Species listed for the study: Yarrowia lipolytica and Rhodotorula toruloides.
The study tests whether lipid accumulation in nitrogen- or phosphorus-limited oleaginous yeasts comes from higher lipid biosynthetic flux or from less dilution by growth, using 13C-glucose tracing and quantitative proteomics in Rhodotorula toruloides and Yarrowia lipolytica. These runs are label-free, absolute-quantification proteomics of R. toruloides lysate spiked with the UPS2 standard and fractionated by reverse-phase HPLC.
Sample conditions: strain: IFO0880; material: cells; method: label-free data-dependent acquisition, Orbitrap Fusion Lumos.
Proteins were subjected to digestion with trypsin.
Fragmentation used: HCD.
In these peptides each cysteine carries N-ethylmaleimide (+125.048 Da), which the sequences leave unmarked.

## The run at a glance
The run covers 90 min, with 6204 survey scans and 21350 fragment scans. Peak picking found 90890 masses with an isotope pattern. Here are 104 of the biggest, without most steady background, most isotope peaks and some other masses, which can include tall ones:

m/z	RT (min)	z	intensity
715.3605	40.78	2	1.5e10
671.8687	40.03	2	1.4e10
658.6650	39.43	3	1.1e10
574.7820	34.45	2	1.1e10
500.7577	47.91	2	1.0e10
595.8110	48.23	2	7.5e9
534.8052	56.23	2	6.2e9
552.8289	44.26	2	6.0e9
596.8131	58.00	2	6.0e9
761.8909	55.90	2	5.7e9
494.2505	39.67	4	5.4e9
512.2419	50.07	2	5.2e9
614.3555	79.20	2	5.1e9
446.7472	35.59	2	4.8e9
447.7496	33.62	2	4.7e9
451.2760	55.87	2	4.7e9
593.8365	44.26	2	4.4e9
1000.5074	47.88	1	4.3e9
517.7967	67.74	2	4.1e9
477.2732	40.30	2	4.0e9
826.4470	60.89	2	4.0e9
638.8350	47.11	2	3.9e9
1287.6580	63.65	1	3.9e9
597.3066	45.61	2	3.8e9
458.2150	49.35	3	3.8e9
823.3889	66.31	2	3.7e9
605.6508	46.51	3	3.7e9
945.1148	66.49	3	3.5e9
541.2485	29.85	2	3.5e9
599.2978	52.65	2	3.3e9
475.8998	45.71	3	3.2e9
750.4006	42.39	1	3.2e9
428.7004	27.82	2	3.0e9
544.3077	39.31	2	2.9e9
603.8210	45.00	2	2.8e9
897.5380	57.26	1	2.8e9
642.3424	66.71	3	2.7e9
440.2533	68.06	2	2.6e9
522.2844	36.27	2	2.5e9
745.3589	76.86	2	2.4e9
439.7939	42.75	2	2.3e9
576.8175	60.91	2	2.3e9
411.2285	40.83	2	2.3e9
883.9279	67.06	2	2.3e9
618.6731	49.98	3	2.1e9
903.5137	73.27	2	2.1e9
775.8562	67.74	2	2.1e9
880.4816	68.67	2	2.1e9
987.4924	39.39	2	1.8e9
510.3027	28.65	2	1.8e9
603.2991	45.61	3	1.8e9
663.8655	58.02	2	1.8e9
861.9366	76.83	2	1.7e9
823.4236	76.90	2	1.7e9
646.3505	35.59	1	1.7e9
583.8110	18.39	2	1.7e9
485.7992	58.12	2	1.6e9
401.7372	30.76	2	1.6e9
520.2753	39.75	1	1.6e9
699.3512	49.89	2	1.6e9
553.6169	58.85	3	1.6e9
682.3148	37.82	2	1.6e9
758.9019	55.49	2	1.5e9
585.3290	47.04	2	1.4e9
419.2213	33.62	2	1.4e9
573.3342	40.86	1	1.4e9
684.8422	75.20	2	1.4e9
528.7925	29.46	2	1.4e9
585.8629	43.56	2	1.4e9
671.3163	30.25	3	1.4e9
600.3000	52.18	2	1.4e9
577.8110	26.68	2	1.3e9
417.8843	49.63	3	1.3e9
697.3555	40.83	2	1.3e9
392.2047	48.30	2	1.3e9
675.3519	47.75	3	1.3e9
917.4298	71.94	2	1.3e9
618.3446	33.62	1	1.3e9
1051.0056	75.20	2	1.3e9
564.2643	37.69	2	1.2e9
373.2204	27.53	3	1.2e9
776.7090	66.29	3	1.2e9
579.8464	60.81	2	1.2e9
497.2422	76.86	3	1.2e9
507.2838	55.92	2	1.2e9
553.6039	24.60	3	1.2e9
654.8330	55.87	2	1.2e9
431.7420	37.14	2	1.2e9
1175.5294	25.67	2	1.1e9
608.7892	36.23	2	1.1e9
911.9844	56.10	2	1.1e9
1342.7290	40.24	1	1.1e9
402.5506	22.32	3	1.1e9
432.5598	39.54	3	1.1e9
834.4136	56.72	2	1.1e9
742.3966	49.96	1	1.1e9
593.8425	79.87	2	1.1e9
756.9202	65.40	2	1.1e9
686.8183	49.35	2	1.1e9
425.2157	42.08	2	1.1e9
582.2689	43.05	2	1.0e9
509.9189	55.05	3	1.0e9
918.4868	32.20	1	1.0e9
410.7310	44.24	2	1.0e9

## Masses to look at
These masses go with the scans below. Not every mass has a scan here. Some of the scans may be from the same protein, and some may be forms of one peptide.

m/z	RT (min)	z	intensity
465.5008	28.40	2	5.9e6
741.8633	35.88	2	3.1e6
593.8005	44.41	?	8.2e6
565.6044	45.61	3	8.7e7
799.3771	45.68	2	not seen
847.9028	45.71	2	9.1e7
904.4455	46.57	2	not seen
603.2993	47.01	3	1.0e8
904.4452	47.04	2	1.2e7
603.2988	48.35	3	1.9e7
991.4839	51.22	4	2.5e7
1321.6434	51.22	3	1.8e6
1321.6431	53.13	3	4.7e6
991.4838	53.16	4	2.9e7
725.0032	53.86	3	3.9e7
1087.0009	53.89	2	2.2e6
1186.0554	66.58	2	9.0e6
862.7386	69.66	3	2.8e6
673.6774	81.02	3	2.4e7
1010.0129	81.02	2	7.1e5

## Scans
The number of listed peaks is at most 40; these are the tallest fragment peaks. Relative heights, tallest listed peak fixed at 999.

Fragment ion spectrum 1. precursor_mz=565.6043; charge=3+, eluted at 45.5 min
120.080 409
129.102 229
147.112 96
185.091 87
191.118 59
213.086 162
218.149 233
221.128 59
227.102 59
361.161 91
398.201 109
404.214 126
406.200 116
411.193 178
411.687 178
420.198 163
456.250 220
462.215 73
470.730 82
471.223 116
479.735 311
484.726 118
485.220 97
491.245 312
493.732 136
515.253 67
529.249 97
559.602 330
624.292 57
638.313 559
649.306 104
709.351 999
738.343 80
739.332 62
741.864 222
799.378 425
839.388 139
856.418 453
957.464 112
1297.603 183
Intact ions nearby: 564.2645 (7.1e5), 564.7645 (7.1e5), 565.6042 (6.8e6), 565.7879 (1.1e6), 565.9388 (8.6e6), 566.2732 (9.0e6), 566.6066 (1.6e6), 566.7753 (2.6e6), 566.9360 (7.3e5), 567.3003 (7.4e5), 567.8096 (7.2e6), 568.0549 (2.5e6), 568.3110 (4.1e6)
Proposed sequence: PDGKPENTFAFSGEAK
Confidence: firm, 99%
From: Inorganic pyrophosphatase (AAT19DRAFT_15879, A0A2T0A5B7)
Peak labels: 120.080 -> imm F, 129.102 -> y(1)-H2O, 147.112 -> y(1), 185.091 -> a(2), 213.086 -> b(2), 218.149 -> y(2), 227.102 -> PE internal, 361.161 -> b(7)-NH3++, 398.201 -> b(4), 404.214 -> y(4), 411.193 -> b(8)-H2O++, 411.687 -> b(8)-NH3++, 420.198 -> b(8)++, 484.726 -> b(9)-H2O++, 485.220 -> b(9)-NH3++, 491.245 -> y(5), 493.732 -> b(9)++, 529.249 -> b(10)++, 559.602 -> prec-H2O+++, 624.292 -> b(6), 638.313 -> y(6), 649.306 -> y(12)++, 709.351 -> y(7), 738.343 -> b(7), 739.332 -> b(14)++, 741.864 -> y(14)++, 799.378 -> y(15)++, 839.388 -> b(8), 856.418 -> y(8), 957.464 -> y(9), 1297.603 -> y(12)

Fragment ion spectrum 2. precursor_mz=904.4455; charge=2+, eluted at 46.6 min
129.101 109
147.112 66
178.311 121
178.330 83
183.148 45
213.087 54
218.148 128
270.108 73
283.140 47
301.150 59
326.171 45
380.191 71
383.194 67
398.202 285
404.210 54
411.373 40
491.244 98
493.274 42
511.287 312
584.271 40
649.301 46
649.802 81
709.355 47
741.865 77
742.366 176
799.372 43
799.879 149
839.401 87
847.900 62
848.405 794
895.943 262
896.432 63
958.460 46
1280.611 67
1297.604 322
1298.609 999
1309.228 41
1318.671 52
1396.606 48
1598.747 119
Against scan 1, this peptide measures about 113.09 Da heavier. The peaks in common include scan 1's y(2), y(4), y(5), y(7), y(12), y(12)++, y(14)++ and y(15)++. Moved by the same mass: that scan's b(2) to 326.171 (b(3) here), b(4) to 511.287 (b(5) here).
Proposed sequence: IPDGKPENTFAFSGEAK
Confidence: firm, 99%
From: Inorganic pyrophosphatase (AAT19DRAFT_15879, A0A2T0A5B7)
Peak labels: 129.101 -> y(1)-H2O, 147.112 -> y(1), 183.148 -> a(2), 218.148 -> y(2), 270.108 -> PDG internal, 301.150 -> DGK internal, 326.171 -> b(3), 383.194 -> b(4), 398.202 -> PDGK internal, 404.210 -> y(4), 491.244 -> y(5), 493.274 -> b(5)-H2O, 511.287 -> b(5), 649.301 -> y(12)++, 709.355 -> y(7), 741.865 -> y(14)++, 799.372 -> y(15)++, 839.401 -> y(8)-NH3, 847.900 -> y(16)++, 895.943 -> prec-NH3++, 1297.604 -> y(12)

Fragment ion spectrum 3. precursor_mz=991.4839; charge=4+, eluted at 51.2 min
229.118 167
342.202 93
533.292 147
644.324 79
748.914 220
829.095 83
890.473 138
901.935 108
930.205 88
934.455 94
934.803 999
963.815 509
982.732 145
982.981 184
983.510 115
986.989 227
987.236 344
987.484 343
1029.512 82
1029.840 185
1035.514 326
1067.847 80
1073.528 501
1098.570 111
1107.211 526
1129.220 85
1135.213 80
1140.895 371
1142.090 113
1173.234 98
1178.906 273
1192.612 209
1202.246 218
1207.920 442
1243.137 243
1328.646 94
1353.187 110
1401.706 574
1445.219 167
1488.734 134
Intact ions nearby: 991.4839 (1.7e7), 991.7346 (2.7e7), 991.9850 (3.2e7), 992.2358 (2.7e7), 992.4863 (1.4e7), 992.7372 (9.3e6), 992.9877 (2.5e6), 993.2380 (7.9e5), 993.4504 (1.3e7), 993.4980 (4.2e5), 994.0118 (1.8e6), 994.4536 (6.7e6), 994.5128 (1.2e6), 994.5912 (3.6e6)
Proposed sequence: IDISNTTNQSSPGYTTSTESVPADSRRPAAPIDASIDK
Confidence: firm, 99%
From: Inorganic pyrophosphatase (AAT19DRAFT_15879, A0A2T0A5B7)
Peak labels: 229.118 -> b(2), 342.202 -> b(3), 533.292 -> y(5), 644.324 -> b(6), 748.914 -> y(14)++, 829.095 -> y(24)+++, 890.473 -> y(17)++, 934.455 -> y(36)++++, 934.803 -> y(27)+++, 963.815 -> y(28)+++, 986.989 -> prec-H2O++++, 987.236 -> prec-NH3++++, 987.484 -> b(9), 1035.514 -> y(30)+++, 1073.528 -> y(31)+++, 1098.570 -> y(21)++, 1107.211 -> y(32)+++, 1140.895 -> y(33)+++, 1142.090 -> y(22)++, 1178.906 -> y(34)+++, 1192.612 -> y(23)++, 1207.920 -> y(35)+++, 1243.137 -> y(24)++, 1353.187 -> y(26)++, 1401.706 -> y(27)++, 1445.219 -> y(28)++, 1488.734 -> y(29)++

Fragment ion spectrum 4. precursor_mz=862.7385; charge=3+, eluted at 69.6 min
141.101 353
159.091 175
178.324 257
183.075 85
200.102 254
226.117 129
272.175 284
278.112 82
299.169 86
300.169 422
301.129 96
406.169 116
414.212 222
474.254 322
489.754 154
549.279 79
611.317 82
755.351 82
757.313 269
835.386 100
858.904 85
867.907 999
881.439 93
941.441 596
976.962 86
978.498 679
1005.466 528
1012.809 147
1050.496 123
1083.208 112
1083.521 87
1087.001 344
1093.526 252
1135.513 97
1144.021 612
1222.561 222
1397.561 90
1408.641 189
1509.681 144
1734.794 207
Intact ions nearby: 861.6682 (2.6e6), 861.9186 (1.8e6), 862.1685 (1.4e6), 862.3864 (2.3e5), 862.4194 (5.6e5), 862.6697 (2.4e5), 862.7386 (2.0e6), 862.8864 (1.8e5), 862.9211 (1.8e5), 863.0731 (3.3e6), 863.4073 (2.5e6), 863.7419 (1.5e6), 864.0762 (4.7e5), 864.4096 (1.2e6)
Proposed sequence: IWNYGAFPQTWEDPAAQHPETK
Confidence: firm, 99%
From: Inorganic pyrophosphatase (AAT19DRAFT_15879, A0A2T0A5B7)
Peak labels: 159.091 -> imm W, 200.102 -> AQ internal, 226.117 -> PQ internal, 272.175 -> a(2), 278.112 -> NY internal, 300.169 -> b(2), 301.129 -> WN internal, 406.169 -> NYGA internal, 414.212 -> b(3), 474.254 -> y(4), 489.754 -> y(9)++, 611.317 -> y(5), 755.351 -> y(13)++, 757.313 -> PQTWED internal, 835.386 -> b(7)-NH3, 858.904 -> y(15)-H2O++, 867.907 -> y(15)++, 881.439 -> y(8), 941.441 -> y(16)++, 976.962 -> y(17)++, 978.498 -> y(9), 1005.466 -> y(18)++, 1087.001 -> y(19)++, 1093.526 -> y(10), 1135.513 -> y(20)-NH3++, 1144.021 -> y(20)++, 1222.561 -> y(11), 1408.641 -> y(12), 1509.681 -> y(13), 1734.794 -> y(15)

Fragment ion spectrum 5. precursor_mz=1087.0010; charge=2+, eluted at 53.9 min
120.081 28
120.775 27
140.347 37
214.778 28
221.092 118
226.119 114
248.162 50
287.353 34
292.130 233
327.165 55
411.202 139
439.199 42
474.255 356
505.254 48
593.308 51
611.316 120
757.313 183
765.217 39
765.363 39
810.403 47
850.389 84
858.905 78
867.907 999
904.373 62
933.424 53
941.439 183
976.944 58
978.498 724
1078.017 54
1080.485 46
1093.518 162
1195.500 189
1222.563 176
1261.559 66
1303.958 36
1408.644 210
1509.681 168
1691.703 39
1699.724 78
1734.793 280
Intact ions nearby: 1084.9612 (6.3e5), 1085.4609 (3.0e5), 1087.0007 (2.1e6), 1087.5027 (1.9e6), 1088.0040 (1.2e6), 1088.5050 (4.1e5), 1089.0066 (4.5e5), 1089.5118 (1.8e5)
Relative to scan 4, this peptide measures about 413.21 Da lighter. Recurring here: that scan's y(10), y(11), y(12), y(13), y(15), y(15)++, y(16)++ and y(17)++.
Proposed sequence: YGAFPQTWEDPAAQHPETK
Confidence: firm, 99%
From: Inorganic pyrophosphatase (AAT19DRAFT_15879, A0A2T0A5B7)
Peak labels: 120.081 -> imm F, 221.092 -> b(2), 226.119 -> PQ internal, 248.162 -> y(2), 292.130 -> b(3), 327.165 -> PQT internal, 411.202 -> a(4), 439.199 -> b(4), 474.255 -> y(4), 505.254 -> PAAQH internal, 593.308 -> y(5)-H2O, 611.316 -> y(5), 757.313 -> PQTWED internal, 765.363 -> b(7), 810.403 -> y(7), 850.389 -> b(15)++, 858.905 -> y(15)-H2O++, 867.907 -> y(15)++, 933.424 -> b(8)-H2O, 941.439 -> y(16)++, 976.944 -> y(17)++, 978.498 -> y(9), 1078.017 -> prec-H2O++, 1080.485 -> b(9), 1093.518 -> y(10), 1195.500 -> b(10), 1222.563 -> y(11), 1408.644 -> y(12), 1509.681 -> y(13), 1699.724 -> b(15), 1734.793 -> y(15)

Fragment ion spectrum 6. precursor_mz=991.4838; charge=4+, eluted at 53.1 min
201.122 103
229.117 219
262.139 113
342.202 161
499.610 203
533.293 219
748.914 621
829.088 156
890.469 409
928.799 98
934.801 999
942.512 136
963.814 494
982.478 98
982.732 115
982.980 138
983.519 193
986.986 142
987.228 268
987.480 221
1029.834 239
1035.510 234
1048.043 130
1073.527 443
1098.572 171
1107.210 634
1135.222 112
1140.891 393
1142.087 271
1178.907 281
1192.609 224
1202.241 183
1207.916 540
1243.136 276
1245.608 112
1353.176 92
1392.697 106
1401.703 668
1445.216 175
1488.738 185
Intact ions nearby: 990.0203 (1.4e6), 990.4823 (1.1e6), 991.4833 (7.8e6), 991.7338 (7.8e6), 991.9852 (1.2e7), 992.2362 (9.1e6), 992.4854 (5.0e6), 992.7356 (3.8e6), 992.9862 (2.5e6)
The same precursor as scan 3, but 2 min later. Recurring here: scan 3's y(28)+++, y(29)++, y(30)+++, y(31)+++, y(32)+++, y(33)+++, y(34)+++ and y(35)+++.
Proposed sequence: IDISNTTNQSSPGYTTSTESVPADSRRPAAPIDASIDK
Confidence: firm, 99%
From: Inorganic pyrophosphatase (AAT19DRAFT_15879, A0A2T0A5B7)
Peak labels: 201.122 -> a(2), 229.117 -> b(2), 262.139 -> y(2), 342.202 -> b(3), 499.610 -> y(14)+++, 533.293 -> y(5), 748.914 -> y(14)++, 829.088 -> y(24)+++, 890.469 -> y(17)++, 934.801 -> y(27)+++, 963.814 -> y(28)+++, 983.519 -> y(19)++, 986.986 -> prec-H2O++++, 987.228 -> prec-NH3++++, 987.480 -> b(9), 1035.510 -> y(30)+++, 1048.043 -> y(20)++, 1073.527 -> y(31)+++, 1098.572 -> y(21)++, 1107.210 -> y(32)+++, 1140.891 -> y(33)+++, 1142.087 -> y(22)++, 1178.907 -> y(34)+++, 1192.609 -> y(23)++, 1207.916 -> y(35)+++, 1243.136 -> y(24)++, 1245.608 -> y(36)+++, 1353.176 -> y(26)++, 1392.697 -> y(27)-H2O++, 1401.703 -> y(27)++, 1445.216 -> y(28)++, 1488.738 -> y(29)++

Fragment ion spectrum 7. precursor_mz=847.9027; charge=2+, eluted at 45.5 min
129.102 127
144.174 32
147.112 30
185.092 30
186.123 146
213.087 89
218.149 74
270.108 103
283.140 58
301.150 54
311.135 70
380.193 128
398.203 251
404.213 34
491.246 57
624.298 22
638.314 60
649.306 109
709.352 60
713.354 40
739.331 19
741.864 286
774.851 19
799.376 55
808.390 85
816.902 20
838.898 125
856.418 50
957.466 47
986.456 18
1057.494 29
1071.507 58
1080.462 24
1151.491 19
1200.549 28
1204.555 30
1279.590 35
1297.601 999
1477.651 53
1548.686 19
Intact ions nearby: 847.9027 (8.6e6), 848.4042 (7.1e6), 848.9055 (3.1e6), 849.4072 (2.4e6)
The same neutral mass as scan 1, in a different charge state and at about the same time. Recurring here: scan 1's y(6), y(7), y(8), y(9), y(12), y(12)++, y(14)++ and y(15)++.
Proposed sequence: PDGKPENTFAFSGEAK
Confidence: firm, 99%
From: Inorganic pyrophosphatase (AAT19DRAFT_15879, A0A2T0A5B7)
Peak labels: 129.102 -> y(1)-H2O, 147.112 -> y(1), 185.092 -> a(2), 186.123 -> GK internal, 213.087 -> b(2), 218.149 -> y(2), 270.108 -> b(3), 301.150 -> DGK internal, 380.193 -> b(4)-H2O, 398.203 -> b(4), 404.213 -> y(4), 491.246 -> y(5), 624.298 -> b(6), 638.314 -> y(6), 649.306 -> y(12)++, 709.352 -> y(7), 713.354 -> y(13)++, 739.331 -> b(14)++, 741.864 -> y(14)++, 774.851 -> b(15)++, 799.376 -> y(15)++, 838.898 -> prec-H2O++, 856.418 -> y(8), 957.466 -> y(9), 986.456 -> b(9), 1057.494 -> b(10), 1071.507 -> y(10), 1200.549 -> y(11), 1204.555 -> b(11), 1279.590 -> y(12)-H2O, 1297.601 -> y(12), 1477.651 -> b(14), 1548.686 -> b(15)

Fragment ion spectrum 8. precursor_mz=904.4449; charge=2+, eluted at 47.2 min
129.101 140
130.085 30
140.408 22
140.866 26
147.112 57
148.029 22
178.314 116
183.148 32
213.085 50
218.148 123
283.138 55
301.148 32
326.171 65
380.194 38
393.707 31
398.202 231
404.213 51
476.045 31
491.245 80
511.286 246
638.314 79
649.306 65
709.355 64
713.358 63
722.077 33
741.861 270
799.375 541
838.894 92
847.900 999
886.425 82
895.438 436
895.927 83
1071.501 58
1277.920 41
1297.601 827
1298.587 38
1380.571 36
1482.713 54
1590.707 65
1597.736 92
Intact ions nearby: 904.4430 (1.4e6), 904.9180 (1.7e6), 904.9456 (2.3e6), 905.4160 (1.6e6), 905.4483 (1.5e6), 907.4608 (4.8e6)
The same precursor as scan 2. Shared peaks include that scan's y(4), y(5), y(7), y(12), y(12)++, y(14)++, y(15)++ and y(16)++.
Proposed sequence: IPDGKPENTFAFSGEAK
Confidence: firm, 99%
From: Inorganic pyrophosphatase (AAT19DRAFT_15879, A0A2T0A5B7)
Peak labels: 129.101 -> y(1)-H2O, 130.085 -> y(1)-NH3, 147.112 -> y(1), 183.148 -> a(2), 213.085 -> PD internal, 218.148 -> y(2), 301.148 -> DGK internal, 326.171 -> b(3), 398.202 -> PDGK internal, 404.213 -> y(4), 491.245 -> y(5), 511.286 -> b(5), 638.314 -> y(6), 649.306 -> y(12)++, 709.355 -> y(7), 713.358 -> y(13)++, 741.861 -> y(14)++, 799.375 -> y(15)++, 838.894 -> y(16)-H2O++, 847.900 -> y(16)++, 895.438 -> prec-H2O++, 895.927 -> prec-NH3++, 1071.501 -> y(10), 1297.601 -> y(12), 1482.713 -> y(14), 1597.736 -> y(15)

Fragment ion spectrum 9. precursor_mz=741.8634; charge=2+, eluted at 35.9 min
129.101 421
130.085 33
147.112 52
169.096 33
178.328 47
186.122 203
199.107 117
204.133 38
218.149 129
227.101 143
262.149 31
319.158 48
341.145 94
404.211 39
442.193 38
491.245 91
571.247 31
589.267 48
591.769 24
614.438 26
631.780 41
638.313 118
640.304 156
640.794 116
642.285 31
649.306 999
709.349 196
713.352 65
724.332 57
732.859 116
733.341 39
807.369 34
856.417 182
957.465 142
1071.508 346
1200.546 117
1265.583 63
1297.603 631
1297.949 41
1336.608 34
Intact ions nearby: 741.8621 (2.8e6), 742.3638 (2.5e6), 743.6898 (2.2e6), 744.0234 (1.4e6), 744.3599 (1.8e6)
Against scan 7, the neutral mass is about 212.08 Da lighter. Shared peaks include scan 7's y(7), y(8), y(9), y(10), y(11), y(12), y(12)++ and y(13)++. Shifted by that mass: that scan's b(4) to 186.122 (b(2) here), b(14) to 1265.583 (b(12) here), b(15) to 1336.608 (b(13) here).
Proposed sequence: GKPENTFAFSGEAK
Confidence: firm, 99%
From: Inorganic pyrophosphatase (AAT19DRAFT_15879, A0A2T0A5B7)
Peak labels: 129.101 -> y(1)-H2O, 130.085 -> y(1)-NH3, 147.112 -> y(1), 169.096 -> b(2)-NH3, 186.122 -> b(2), 199.107 -> PE-CO internal, 218.149 -> y(2), 227.101 -> PE internal, 341.145 -> PEN internal, 404.211 -> y(4), 442.193 -> PENT internal, 491.245 -> y(5), 591.769 -> y(11)-H2O++, 638.313 -> y(6), 640.304 -> y(12)-H2O++, 640.794 -> y(12)-NH3++, 649.306 -> y(12)++, 709.349 -> y(7), 713.352 -> y(13)++, 732.859 -> prec-H2O++, 856.417 -> y(8), 957.465 -> y(9), 1071.508 -> y(10), 1200.546 -> y(11), 1265.583 -> b(12), 1297.603 -> y(12), 1336.608 -> b(13)

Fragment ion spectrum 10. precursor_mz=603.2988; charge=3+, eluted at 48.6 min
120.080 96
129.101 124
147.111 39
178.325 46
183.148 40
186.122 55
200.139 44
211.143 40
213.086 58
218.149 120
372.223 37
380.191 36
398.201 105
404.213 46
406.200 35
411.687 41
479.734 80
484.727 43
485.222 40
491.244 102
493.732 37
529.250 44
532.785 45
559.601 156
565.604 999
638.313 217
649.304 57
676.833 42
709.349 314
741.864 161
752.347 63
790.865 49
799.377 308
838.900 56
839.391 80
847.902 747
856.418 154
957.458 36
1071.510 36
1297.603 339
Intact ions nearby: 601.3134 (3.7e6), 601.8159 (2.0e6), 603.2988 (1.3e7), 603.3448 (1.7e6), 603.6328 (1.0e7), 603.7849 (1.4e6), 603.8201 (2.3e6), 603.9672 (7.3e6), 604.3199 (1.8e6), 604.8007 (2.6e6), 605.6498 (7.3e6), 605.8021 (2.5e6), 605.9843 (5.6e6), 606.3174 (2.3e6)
The same neutral mass as scan 8, at another charge. Recurring here: that scan's y(6), y(7), y(10), y(12), y(12)++, y(14)++, y(15)++ and y(16)++.
Proposed sequence: IPDGKPENTFAFSGEAK
Confidence: firm, 99%
From: Inorganic pyrophosphatase (AAT19DRAFT_15879, A0A2T0A5B7)
Peak labels: 120.080 -> imm F, 129.101 -> y(1)-H2O, 147.111 -> y(1), 183.148 -> a(2), 186.122 -> GK internal, 200.139 -> y(2)-H2O, 211.143 -> b(2), 213.086 -> PD internal, 218.149 -> y(2), 398.201 -> PDGK internal, 404.213 -> y(4), 491.244 -> y(5), 565.604 -> y(16)+++, 638.313 -> y(6), 649.304 -> y(12)++, 709.349 -> y(7), 741.864 -> y(14)++, 790.865 -> y(15)-NH3++, 799.377 -> y(15)++, 838.900 -> y(16)-H2O++, 839.391 -> y(8)-NH3, 847.902 -> y(16)++, 856.418 -> y(8), 957.458 -> y(9), 1071.510 -> y(10), 1297.603 -> y(12)

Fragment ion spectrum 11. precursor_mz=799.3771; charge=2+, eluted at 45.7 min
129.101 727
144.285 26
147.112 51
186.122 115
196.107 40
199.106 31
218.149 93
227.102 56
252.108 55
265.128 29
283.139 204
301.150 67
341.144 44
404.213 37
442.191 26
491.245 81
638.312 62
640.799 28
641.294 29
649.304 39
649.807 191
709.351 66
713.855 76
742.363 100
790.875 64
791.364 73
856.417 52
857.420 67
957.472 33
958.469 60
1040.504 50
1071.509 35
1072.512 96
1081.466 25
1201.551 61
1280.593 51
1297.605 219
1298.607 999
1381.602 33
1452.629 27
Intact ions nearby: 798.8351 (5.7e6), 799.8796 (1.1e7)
Relative to scan 7, the neutral mass is about 97.05 Da lighter. Shared peaks include that scan's y(5), y(6), y(7), y(8), y(9), y(10), y(12) and y(12)++. Moved by the same mass: that scan's b(4) to 301.150 (b(3) here).
Proposed sequence: DGKPENTFAFSGEAK
Confidence: firm, 99%
From: Inorganic pyrophosphatase (AAT19DRAFT_15879, A0A2T0A5B7)
Peak labels: 129.101 -> y(1)-H2O, 147.112 -> y(1), 218.149 -> y(2), 283.139 -> b(3)-H2O, 301.150 -> b(3), 341.144 -> PEN internal, 404.213 -> y(4), 442.191 -> PENT internal, 491.245 -> y(5), 638.312 -> y(6), 640.799 -> y(12)-NH3++, 641.294 -> b(6), 649.304 -> y(12)++, 709.351 -> y(7), 856.417 -> y(8), 957.472 -> y(9), 1071.509 -> y(10), 1297.605 -> y(12)

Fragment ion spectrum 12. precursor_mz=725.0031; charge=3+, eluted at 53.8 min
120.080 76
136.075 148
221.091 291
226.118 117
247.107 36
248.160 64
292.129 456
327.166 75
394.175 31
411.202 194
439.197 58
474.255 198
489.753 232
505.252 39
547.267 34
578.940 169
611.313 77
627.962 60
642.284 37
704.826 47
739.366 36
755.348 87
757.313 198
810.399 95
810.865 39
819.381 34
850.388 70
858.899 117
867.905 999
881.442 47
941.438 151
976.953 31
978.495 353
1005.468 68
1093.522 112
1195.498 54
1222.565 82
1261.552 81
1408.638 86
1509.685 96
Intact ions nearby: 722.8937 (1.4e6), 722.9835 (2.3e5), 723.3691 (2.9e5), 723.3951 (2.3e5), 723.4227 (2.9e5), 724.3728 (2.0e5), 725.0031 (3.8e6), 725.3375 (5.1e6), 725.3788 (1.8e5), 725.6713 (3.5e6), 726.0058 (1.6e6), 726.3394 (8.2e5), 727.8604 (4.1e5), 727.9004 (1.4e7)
The same neutral mass as scan 5, at another charge and at about the same time. The peaks in common include scan 5's y(9), y(10), y(11), y(12), y(13), y(15)++, y(16)++ and y(17)++.
Proposed sequence: YGAFPQTWEDPAAQHPETK
Confidence: firm, 99%
From: Inorganic pyrophosphatase (AAT19DRAFT_15879, A0A2T0A5B7)
Peak labels: 120.080 -> imm F, 136.075 -> imm Y, 221.091 -> b(2), 226.118 -> PQ internal, 248.160 -> y(2), 292.129 -> b(3), 327.166 -> PQT internal, 411.202 -> a(4), 439.197 -> b(4), 474.255 -> y(4), 489.753 -> y(9)++, 505.252 -> PAAQH internal, 547.267 -> y(10)++, 611.313 -> y(5), 627.962 -> y(16)+++, 642.284 -> PQTWE internal, 704.826 -> y(12)++, 739.366 -> y(6), 755.348 -> y(13)++, 757.313 -> PQTWED internal, 810.399 -> y(7), 810.865 -> y(14)-NH3++, 819.381 -> y(14)++, 858.899 -> y(15)-H2O++, 867.905 -> y(15)++, 881.442 -> y(8), 941.438 -> y(16)++, 976.953 -> y(17)++, 978.495 -> y(9), 1005.468 -> y(18)++, 1093.522 -> y(10), 1195.498 -> b(10), 1222.565 -> y(11), 1408.638 -> y(12), 1509.685 -> y(13)

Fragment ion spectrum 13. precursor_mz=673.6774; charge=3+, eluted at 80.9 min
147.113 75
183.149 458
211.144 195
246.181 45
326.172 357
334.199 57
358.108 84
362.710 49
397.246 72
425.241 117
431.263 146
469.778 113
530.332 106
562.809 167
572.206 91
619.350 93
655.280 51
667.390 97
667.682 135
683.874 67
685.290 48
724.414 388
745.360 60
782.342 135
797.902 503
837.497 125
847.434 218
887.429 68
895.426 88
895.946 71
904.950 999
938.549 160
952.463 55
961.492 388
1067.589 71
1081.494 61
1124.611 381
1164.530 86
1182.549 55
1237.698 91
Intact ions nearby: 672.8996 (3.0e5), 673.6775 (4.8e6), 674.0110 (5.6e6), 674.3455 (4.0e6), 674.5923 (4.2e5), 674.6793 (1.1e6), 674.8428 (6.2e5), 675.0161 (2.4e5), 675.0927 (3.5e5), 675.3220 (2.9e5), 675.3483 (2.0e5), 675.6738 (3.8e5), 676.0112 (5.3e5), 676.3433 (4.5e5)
Proposed sequence: PLDVCEIGETIGHVGQVK
Confidence: firm, 99%
From: Inorganic pyrophosphatase (AAT19DRAFT_15879, A0A2T0A5B7)
Peak labels: 147.113 -> y(1), 183.149 -> a(2), 211.144 -> b(2), 246.181 -> y(2), 326.172 -> b(3), 334.199 -> y(6)++, 358.108 -> CE internal, 362.710 -> y(7)++, 397.246 -> a(4), 425.241 -> b(4), 431.263 -> y(4), 469.778 -> y(9)++, 530.332 -> y(5), 562.809 -> y(11)++, 572.206 -> DVCE internal, 619.350 -> y(12)++, 667.390 -> y(6), 667.682 -> prec-H2O+++, 683.874 -> y(13)++, 724.414 -> y(7), 745.360 -> b(13)++, 782.342 -> b(6), 797.902 -> y(14)++, 837.497 -> y(8), 847.434 -> y(15)++, 887.429 -> b(16)++, 895.426 -> b(7), 895.946 -> y(16)-H2O++, 904.950 -> y(16)++, 938.549 -> y(9), 961.492 -> y(17)++, 1067.589 -> y(10), 1081.494 -> b(9), 1124.611 -> y(11), 1164.530 -> b(10)-H2O, 1182.549 -> b(10), 1237.698 -> y(12)

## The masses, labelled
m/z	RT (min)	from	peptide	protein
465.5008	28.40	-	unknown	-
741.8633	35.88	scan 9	GKPENTFAFSGEAK	Inorganic pyrophosphatase (A0A2T0A5B7)
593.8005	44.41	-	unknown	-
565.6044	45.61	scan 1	PDGKPENTFAFSGEAK	Inorganic pyrophosphatase (A0A2T0A5B7)
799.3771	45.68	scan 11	DGKPENTFAFSGEAK	Inorganic pyrophosphatase (A0A2T0A5B7)
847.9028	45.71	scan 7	PDGKPENTFAFSGEAK	Inorganic pyrophosphatase (A0A2T0A5B7)
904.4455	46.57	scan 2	IPDGKPENTFAFSGEAK	Inorganic pyrophosphatase (A0A2T0A5B7)
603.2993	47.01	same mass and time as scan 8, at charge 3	IPDGKPENTFAFSGEAK	Inorganic pyrophosphatase (A0A2T0A5B7)
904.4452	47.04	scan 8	IPDGKPENTFAFSGEAK	Inorganic pyrophosphatase (A0A2T0A5B7)
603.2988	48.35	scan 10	IPDGKPENTFAFSGEAK	Inorganic pyrophosphatase (A0A2T0A5B7)
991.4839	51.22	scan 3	IDISNTTNQSSPGYTTSTESVPADSRRPAAPIDASIDK	Inorganic pyrophosphatase (A0A2T0A5B7)
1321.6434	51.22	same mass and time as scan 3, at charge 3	IDISNTTNQSSPGYTTSTESVPADSRRPAAPIDASIDK	Inorganic pyrophosphatase (A0A2T0A5B7)
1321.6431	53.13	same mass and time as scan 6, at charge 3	IDISNTTNQSSPGYTTSTESVPADSRRPAAPIDASIDK	Inorganic pyrophosphatase (A0A2T0A5B7)
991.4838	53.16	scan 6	IDISNTTNQSSPGYTTSTESVPADSRRPAAPIDASIDK	Inorganic pyrophosphatase (A0A2T0A5B7)
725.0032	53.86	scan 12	YGAFPQTWEDPAAQHPETK	Inorganic pyrophosphatase (A0A2T0A5B7)
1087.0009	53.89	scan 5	YGAFPQTWEDPAAQHPETK	Inorganic pyrophosphatase (A0A2T0A5B7)
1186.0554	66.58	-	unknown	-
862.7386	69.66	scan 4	IWNYGAFPQTWEDPAAQHPETK	Inorganic pyrophosphatase (A0A2T0A5B7)
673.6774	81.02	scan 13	PLDVCEIGETIGHVGQVK	Inorganic pyrophosphatase (A0A2T0A5B7)
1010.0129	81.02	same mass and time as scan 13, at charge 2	PLDVCEIGETIGHVGQVK	Inorganic pyrophosphatase (A0A2T0A5B7)

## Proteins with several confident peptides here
- Scans 1, 2, 3, 4, 5, 6, 7, 8, 9, 10, 11, 12 and 13: 8 peptides of Inorganic pyrophosphatase (AAT19DRAFT_15879, A0A2T0A5B7). These scans cover residues 91-112, 119-136, 195-211 and 240-277 of its 286 residues.